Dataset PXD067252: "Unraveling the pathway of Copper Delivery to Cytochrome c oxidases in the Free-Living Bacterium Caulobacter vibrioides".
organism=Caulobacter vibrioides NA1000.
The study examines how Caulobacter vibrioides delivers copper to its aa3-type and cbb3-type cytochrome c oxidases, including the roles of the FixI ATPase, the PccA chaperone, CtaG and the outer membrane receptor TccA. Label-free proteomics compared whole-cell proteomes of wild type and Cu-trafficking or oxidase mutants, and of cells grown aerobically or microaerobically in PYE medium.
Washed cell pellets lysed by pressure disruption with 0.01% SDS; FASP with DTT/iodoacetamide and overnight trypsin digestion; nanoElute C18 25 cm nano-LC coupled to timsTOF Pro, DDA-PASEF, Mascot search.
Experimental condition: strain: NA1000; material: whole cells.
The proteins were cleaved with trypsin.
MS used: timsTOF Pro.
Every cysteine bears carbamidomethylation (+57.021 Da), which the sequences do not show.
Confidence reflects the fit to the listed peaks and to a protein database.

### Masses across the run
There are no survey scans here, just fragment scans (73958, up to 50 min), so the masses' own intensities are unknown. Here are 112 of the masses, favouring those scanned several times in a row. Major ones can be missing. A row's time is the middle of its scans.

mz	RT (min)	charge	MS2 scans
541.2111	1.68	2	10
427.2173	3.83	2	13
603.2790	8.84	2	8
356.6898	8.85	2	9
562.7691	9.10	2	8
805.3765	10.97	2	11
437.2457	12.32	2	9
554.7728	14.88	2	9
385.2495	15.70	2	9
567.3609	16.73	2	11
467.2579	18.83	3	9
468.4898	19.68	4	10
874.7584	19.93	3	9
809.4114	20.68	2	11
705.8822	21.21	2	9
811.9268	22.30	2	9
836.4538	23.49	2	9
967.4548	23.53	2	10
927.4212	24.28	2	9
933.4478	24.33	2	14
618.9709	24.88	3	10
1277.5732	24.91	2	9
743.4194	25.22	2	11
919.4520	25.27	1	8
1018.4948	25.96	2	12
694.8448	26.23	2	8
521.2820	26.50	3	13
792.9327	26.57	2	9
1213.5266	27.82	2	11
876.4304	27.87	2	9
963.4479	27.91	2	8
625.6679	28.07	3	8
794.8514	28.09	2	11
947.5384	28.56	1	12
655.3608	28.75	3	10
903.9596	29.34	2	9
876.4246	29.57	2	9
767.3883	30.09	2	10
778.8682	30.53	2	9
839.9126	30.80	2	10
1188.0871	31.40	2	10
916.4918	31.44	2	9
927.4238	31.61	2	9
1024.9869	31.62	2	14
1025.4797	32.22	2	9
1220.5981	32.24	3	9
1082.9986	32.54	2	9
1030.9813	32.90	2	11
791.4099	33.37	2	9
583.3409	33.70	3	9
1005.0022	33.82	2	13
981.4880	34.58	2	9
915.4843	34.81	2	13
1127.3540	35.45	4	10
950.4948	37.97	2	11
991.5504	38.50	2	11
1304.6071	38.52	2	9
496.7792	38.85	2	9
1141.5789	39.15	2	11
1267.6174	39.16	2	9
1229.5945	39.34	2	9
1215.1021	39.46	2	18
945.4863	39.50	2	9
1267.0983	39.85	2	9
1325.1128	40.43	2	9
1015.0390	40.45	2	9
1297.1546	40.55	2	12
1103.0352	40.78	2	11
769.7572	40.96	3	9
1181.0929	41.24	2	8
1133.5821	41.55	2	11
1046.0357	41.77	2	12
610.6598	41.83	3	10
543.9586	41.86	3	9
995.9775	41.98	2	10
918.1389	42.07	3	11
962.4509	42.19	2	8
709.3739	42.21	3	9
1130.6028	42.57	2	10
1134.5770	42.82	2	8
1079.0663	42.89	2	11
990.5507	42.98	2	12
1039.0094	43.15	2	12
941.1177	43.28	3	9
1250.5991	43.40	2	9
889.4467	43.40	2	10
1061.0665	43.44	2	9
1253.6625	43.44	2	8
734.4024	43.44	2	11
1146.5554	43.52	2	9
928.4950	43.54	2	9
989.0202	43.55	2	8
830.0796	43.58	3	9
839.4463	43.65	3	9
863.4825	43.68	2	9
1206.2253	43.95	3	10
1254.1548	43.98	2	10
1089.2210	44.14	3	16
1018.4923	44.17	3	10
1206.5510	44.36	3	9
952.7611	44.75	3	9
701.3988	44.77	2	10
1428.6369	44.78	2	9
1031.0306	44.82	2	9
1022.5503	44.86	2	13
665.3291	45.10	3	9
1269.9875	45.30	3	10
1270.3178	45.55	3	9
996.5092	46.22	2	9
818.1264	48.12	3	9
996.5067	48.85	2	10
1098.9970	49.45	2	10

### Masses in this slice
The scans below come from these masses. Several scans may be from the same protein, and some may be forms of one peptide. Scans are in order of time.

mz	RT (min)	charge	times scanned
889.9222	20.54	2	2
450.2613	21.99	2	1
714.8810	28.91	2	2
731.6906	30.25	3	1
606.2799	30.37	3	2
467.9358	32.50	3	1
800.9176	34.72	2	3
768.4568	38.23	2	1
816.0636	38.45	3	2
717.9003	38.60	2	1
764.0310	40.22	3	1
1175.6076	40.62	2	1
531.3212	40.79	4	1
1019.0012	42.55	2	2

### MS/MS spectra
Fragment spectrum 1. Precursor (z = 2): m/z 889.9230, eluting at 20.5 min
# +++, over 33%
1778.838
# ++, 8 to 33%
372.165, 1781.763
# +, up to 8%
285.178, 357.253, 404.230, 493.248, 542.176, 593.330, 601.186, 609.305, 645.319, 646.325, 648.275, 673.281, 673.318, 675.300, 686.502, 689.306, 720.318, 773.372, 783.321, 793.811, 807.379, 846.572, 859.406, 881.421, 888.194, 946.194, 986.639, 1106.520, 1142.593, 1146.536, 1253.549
Best hit: AYHPGFPQGHPGEAASR (prob. 90%)
Annotated peaks:
- b3, 372.165
- y4, 404.230
- b6, 673.318
- y8-NH3, 807.379
- y9, 881.421
- y11, 1106.520
- p, 1778.838

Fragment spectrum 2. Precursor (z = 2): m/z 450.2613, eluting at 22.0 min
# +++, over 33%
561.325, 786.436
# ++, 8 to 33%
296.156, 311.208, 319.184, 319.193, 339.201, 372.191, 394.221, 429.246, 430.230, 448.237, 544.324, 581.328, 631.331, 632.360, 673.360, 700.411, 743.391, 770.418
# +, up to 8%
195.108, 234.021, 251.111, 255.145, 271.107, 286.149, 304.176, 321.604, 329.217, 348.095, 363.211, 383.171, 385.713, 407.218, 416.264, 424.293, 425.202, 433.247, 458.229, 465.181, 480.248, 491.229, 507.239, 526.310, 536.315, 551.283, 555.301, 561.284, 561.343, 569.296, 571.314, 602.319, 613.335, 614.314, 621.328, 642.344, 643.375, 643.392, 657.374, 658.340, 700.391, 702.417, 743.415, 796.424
Best hit: no confident match

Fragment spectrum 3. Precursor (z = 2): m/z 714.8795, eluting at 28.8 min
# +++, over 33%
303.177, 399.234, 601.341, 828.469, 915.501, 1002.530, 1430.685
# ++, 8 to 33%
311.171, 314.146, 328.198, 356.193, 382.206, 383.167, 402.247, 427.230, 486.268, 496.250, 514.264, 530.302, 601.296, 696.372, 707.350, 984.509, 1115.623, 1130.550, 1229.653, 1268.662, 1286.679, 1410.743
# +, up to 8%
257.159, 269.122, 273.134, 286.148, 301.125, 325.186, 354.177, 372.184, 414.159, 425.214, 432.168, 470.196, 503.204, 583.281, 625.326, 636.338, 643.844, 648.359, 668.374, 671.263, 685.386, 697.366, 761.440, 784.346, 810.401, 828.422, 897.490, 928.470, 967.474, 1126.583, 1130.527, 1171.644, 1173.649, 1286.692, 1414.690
Best hit: AAGGGLSSLNAQVGAR (prob. 99%)
Annotated peaks:
- y3-NH3, 286.148
- y3, 303.177
- b5, 314.146
- internal AQVG, 356.193
- a6, 399.234
- y4, 402.247
- b6, 427.230
- a7, 486.268
- b7-H2O, 496.250
- b7, 514.264
- y5, 530.302
- b8-H2O, 583.281
- b8, 601.296
- y6, 601.341
- y14++, 643.844
- b9-H2O, 696.372
- b10-H2O, 810.401
- b10, 828.422
- y8, 828.469
- y9-H2O, 897.490
- y9, 915.501
- y10, 1002.530
- y11, 1115.623
- b13, 1126.583
- y13, 1229.653
- y14-H2O, 1268.662
- y14, 1286.679
Probable second peptide in the scan: HYMAPEEALVDR, 2+, precursor 715.84. Ions: b3 432.168, b4 503.204, y8 928.470, y10 1130.550

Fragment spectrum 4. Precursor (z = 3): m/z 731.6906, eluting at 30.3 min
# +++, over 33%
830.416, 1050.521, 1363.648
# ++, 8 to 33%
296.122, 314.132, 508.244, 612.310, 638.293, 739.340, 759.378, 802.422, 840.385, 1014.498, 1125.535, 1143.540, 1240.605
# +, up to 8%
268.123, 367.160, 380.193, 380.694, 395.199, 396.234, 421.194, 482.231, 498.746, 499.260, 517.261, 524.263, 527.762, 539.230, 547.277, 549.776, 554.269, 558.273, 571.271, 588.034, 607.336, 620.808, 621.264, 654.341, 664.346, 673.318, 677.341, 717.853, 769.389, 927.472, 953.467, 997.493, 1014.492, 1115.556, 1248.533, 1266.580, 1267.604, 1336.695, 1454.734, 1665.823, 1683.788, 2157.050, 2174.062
Best hit: RPAASEFAPSEPITTENYGR (prob. 99%)
Annotated peaks:
- b7++, 380.193
- y3, 395.199
- b4, 396.234
- b10-H2O++, 498.746
- y9-NH3++, 517.261
- b6, 612.310
- b12++, 620.808
- y5-NH3, 621.264
- y5, 638.293
- y12-H2O++, 673.318
- b13++, 677.341
- y13++, 717.853
- y6, 739.340
- b7, 759.378
- b15-H2O++, 769.389
- a8, 802.422
- b8, 830.416
- y7, 840.385
- b9, 927.472
- y8, 953.467
- b10, 1014.498
- y9, 1050.521
- b11-H2O, 1125.535
- b11, 1143.540
- b12, 1240.605
- y11, 1266.580
- y12, 1363.648
- b14, 1454.734

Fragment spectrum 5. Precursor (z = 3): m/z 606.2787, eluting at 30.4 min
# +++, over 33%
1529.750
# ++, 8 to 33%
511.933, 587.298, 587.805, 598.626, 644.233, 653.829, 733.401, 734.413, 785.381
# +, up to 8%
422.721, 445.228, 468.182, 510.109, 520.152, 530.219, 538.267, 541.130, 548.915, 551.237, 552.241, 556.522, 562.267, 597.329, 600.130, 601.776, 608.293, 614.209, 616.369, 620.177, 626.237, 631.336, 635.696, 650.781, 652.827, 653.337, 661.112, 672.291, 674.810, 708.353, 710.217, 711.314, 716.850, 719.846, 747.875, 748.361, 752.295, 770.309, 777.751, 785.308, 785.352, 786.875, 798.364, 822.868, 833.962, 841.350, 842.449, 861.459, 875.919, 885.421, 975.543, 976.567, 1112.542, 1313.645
Best hit: DGDPQMVWTPTREER (prob. 90%)
Annotated peaks:
- y9++, 587.298
- y9++ M+1, 587.805
- b6, 644.233
- y10++, 652.827
- y11-NH3++, 708.353
- y11++, 716.850
- y12, 1529.750

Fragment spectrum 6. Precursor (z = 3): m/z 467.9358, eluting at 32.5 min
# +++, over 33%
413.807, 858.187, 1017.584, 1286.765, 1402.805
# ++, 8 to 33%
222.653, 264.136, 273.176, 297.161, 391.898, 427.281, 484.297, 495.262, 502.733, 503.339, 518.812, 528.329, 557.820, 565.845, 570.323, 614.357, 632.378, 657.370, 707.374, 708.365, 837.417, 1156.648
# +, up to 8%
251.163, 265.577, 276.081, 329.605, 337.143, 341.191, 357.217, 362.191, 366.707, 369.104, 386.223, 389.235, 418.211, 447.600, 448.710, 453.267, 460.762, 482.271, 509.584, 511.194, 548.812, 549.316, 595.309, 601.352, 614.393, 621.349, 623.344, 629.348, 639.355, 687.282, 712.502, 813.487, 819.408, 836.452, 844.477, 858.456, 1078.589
Best hit: DIRPFVETLRR (prob. 99%)
Annotated peaks:
- y3++, 222.653
- y4++, 273.176
- y9+++, 391.898
- y3-NH3, 427.281
- y7++, 460.762
- b4, 482.271
- y4-NH3, 528.329
- b10++, 614.357
- b5, 629.348
- y5-NH3, 657.370
- y8, 1017.584
- y9-NH3, 1156.648
- y10, 1286.765

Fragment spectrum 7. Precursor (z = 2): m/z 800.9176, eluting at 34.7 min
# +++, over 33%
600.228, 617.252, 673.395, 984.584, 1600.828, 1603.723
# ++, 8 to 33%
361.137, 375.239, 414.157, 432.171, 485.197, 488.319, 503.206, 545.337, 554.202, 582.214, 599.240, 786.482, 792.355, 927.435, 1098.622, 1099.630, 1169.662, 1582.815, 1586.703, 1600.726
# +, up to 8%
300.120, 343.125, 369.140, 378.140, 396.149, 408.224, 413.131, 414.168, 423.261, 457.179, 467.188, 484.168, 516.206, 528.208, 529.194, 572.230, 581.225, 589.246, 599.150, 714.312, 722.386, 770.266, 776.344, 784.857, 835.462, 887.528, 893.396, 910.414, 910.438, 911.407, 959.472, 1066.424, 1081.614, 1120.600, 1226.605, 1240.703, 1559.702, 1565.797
Best hit: TGSDAANPTIQGLSLR (prob. 99%)
Annotated peaks:
- b4-H2O, 343.125
- b4, 361.137
- y3, 375.239
- b5-H2O, 414.157
- b5, 432.171
- b6-H2O, 485.197
- y4, 488.319
- b6, 503.206
- y5, 545.337
- b7-H2O, 599.240
- b7-NH3, 600.228
- b7, 617.252
- y6, 673.395
- b8, 714.312
- y7, 786.482
- y8, 887.528
- b10-H2O, 910.438
- b10-NH3, 911.407
- y9, 984.584
- y10-NH3, 1081.614
- y10, 1098.622
- y10 M+1, 1099.630
- y11, 1169.662
- b13, 1226.605
- y12, 1240.703
- p, 1600.828

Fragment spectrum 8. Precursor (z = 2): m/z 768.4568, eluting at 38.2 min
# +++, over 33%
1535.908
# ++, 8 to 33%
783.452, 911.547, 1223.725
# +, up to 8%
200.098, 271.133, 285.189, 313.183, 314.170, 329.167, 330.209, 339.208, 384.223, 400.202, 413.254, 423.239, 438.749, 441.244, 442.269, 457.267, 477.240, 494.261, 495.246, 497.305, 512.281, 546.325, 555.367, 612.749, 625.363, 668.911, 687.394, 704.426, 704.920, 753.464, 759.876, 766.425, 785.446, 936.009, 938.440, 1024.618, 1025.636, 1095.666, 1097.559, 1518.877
Best hit: GAAIQALKPMLGPLR (prob. 99%)
Annotated peaks:
- a4, 285.189
- b4, 313.183
- internal AAIQ, 384.223
- b5-H2O, 423.239
- b5, 441.244
- b6, 512.281
- b7, 625.363
- y12++, 668.911
- y13++, 704.426
- b8, 753.464
- y7-NH3, 766.425
- y7, 783.452
- y8, 911.547
- y10, 1095.666
- y11, 1223.725
- p, 1535.908

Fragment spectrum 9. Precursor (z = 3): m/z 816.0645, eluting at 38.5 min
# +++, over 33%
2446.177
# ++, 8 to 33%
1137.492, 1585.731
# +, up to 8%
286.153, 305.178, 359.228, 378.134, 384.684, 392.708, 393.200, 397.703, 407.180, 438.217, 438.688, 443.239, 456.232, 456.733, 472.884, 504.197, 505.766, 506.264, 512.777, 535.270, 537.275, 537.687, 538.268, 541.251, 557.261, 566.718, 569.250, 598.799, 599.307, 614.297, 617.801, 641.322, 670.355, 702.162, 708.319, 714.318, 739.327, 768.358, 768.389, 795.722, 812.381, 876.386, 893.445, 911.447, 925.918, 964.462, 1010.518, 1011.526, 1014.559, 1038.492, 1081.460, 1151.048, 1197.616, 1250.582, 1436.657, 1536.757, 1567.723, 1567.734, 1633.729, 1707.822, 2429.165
Best hit: RVDGEGPTVVWLGGFHSDMTGTK (prob. 99%)
Annotated peaks:
- y3, 305.178
- b9++, 456.232
- b10++, 505.766
- y5, 537.275
- b5, 557.261
- y11++, 569.250
- b11++, 598.799
- b6, 614.297
- y7, 739.327
- y14++, 768.358
- b8, 812.381
- y8, 876.386
- b9-H2O, 893.445
- b9, 911.447
- b10, 1010.518
- b10 M+1, 1011.526
- y20++, 1038.492
- y11, 1137.492
- y12, 1250.582
- y13, 1436.657
- p, 2446.177

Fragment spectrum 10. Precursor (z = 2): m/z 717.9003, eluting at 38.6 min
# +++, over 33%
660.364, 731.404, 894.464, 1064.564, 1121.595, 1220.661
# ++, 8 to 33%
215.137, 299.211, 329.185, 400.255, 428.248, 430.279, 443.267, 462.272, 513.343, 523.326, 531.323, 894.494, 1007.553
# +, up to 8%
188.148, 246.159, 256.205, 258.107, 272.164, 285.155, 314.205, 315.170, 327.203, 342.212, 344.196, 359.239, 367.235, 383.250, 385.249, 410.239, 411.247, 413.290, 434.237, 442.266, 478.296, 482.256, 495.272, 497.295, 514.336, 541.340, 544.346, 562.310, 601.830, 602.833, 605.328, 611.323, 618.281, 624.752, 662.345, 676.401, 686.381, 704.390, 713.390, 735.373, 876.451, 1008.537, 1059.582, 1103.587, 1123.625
Best hit: TLVGGLYAETALAR (prob. 99%)
Annotated peaks:
- b2, 215.137
- y2, 246.159
- b3, 314.205
- internal LVGG, 327.203
- y3-NH3, 342.212
- y3, 359.239
- a5, 400.255
- b5-H2O, 410.239
- b5, 428.248
- y4, 430.279
- y9-H2O++, 495.272
- b6-H2O, 523.326
- y5, 531.323
- b6, 541.340
- y12-H2O++, 601.830
- y6, 660.364
- a7, 676.401
- b7-H2O, 686.381
- b7, 704.390
- y7-H2O, 713.390
- y7, 731.404
- y8-H2O, 876.451
- y8, 894.464
- y9, 1007.553
- y10, 1064.564
- y11-H2O, 1103.587
- y11, 1121.595
- y12, 1220.661

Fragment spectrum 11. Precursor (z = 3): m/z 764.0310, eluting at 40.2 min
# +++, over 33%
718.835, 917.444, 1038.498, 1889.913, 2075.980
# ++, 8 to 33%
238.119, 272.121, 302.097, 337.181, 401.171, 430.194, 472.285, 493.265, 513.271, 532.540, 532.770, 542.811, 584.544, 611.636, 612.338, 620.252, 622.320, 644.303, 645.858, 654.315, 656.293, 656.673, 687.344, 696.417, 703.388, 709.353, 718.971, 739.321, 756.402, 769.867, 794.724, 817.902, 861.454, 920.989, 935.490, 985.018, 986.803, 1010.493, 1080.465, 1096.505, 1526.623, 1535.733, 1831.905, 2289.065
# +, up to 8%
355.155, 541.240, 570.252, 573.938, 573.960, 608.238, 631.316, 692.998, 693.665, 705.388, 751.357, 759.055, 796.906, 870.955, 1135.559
Against scan 9, this peptide measures about 156.10 Da lighter. The peaks in common include that scan's y7 and y20++. Shifted by that mass: that scan's b5 to 401.171 (b4 here), b8 to 656.293 (b7 here).
Best hit: VDGEGPTVVWLGGFHSDMTGTK (prob. 90%)
Annotated peaks:
- b3, 272.121
- internal DGE, 302.097
- b4, 401.171
- b7, 656.293
- y13++, 718.835
- y7, 739.321
- y15++, 817.902
- y20++, 1038.498
- y10, 1080.465
- b11-H2O, 1135.559
- y14, 1535.733
- y18, 1889.913
- y20, 2075.980

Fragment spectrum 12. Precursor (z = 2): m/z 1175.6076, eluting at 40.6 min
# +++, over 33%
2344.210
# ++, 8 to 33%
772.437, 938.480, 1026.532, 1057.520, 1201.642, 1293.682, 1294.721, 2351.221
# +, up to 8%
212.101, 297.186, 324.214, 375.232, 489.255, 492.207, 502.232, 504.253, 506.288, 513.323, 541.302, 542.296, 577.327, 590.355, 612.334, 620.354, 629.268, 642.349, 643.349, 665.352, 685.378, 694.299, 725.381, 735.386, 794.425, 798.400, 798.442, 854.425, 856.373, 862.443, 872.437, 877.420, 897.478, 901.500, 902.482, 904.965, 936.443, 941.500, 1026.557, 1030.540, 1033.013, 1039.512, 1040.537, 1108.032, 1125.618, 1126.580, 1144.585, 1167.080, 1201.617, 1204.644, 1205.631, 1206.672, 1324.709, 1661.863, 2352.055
Best hit: ADAAVLTTEGGAPAVPMGLDQPLR (prob. 90%)
Annotated peaks:
- y4, 513.323
- b6, 541.302
- b7, 642.349
- b8-H2O, 725.381
- y7, 798.442
- b9-H2O, 854.425
- b9, 872.437
- y9, 1026.532
- b12-H2O, 1039.512
- b12, 1057.520
- y10, 1125.618
- p-NH3++, 1167.080
- y12, 1293.682

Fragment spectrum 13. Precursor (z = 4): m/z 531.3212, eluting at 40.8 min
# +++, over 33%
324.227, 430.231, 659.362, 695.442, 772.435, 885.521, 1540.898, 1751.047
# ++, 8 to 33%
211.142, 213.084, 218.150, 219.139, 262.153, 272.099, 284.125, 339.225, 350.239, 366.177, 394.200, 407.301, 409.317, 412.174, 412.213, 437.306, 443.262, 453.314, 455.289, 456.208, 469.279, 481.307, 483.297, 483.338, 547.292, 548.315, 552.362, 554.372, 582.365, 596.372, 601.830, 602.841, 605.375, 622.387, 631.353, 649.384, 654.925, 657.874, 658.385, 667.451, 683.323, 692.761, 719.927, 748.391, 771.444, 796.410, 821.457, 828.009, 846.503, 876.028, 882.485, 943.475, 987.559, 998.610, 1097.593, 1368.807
Best hit: VSGKPLLLLYRPEILPDAK (prob. 90%)
Annotated peaks:
- y2, 218.150
- internal PDA, 284.125
- internal PLL, 324.227
- b7-H2O++, 339.225
- y4-H2O, 412.213
- y4, 430.231
- b5, 469.279
- b6, 582.365
- y11++, 657.874
- a7, 667.451
- b7, 695.442
- y15++, 876.028
- y8, 882.485
- y13, 1540.898
- y15, 1751.047

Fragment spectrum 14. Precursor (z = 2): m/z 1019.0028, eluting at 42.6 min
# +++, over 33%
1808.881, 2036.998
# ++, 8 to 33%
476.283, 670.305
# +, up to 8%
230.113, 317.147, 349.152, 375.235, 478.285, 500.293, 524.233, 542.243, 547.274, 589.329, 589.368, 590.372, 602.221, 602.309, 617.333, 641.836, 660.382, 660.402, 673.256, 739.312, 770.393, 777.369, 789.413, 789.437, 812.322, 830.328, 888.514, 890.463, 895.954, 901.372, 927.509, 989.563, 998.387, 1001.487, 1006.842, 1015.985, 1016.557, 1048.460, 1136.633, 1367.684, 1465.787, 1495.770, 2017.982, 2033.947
Best hit: LDPSEGACAFTVEALTVTR (prob. 99%)
Annotated peaks:
- y3, 375.235
- y4, 476.283
- b5-H2O, 524.233
- b5, 542.243
- y5, 589.368
- internal PSEGAC, 602.221
- y6, 660.402
- b7, 670.305
- y7, 789.437
- b8-H2O, 812.322
- b8, 830.328
- y8, 888.514
- b9, 901.372
- y9, 989.563
- y10, 1136.633
- y12, 1367.684
- y14, 1495.770
- y17, 1808.881
- p, 2036.998

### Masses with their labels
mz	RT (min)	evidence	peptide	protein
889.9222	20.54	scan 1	AYHPGFPQGHPGEAASR	Trypsin-like peptidase (A0A0H3C3U5)
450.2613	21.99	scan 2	unknown	-
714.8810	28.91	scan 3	AAGGGLSSLNAQVGAR	Iron-regulated outer membrane virulence protein (A0A0H3C8V7)
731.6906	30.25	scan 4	RPAASEFAPSEPITTENYGR	Trypsin-like peptidase (A0A0H3C3U5)
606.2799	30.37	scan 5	DGDPQMVWTPTREER	Glycosyltransferase family 99 protein WbsX (A0A0H3C4C1)
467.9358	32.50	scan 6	DIRPFVETLRR	Glycosyltransferase family 99 protein WbsX (A0A0H3C4C1)
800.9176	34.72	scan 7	TGSDAANPTIQGLSLR	Iron-regulated outer membrane virulence protein (A0A0H3C8V7)
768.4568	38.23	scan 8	GAAIQALKPMLGPLR	Glycosyltransferase family 99 protein WbsX (A0A0H3C4C1)
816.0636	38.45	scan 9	RVDGEGPTVVWLGGFHSDMTGTK	Palmitoyl-protein thioesterase ABHD10, mitochondrial (A0A0H3C5J8)
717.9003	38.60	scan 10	TLVGGLYAETALAR	Iron-regulated outer membrane virulence protein (A0A0H3C8V7)
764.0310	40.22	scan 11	VDGEGPTVVWLGGFHSDMTGTK	Palmitoyl-protein thioesterase ABHD10, mitochondrial (A0A0H3C5J8)
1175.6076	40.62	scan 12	ADAAVLTTEGGAPAVPMGLDQPLR	Trypsin-like peptidase (A0A0H3C3U5)
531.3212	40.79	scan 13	VSGKPLLLLYRPEILPDAK	Glycosyltransferase family 99 protein WbsX (A0A0H3C4C1)
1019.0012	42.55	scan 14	LDPSEGACAFTVEALTVTR	Glycosyltransferase family 99 protein WbsX (A0A0H3C4C1)

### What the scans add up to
- Scans 1, 4 and 12: 3 peptides of Trypsin-like peptidase (CCNA_00135, A0A0H3C3U5). These scans cover residues 114-137, 142-158 and 239-258 of its 277 residues.
- Scans 3, 7 and 10: 3 peptides of Iron-regulated outer membrane virulence protein (CCNA_01196, A0A0H3C8V7). These scans cover residues 61-76, 142-157 and 342-355 of its 659 residues.
- Scans 5, 6, 8, 13 and 14: 5 peptides of Glycosyltransferase family 99 protein WbsX (CCNA_00669, A0A0H3C4C1). These scans cover residues 31-45, 111-129, 142-156, 375-393 and 653-663 of its 818 residues.
- Scans 9 and 11: 2 peptides of Palmitoyl-protein thioesterase ABHD10, mitochondrial (CCNA_01105, A0A0H3C5J8). These scans cover residues 20-42 of its 290 residues.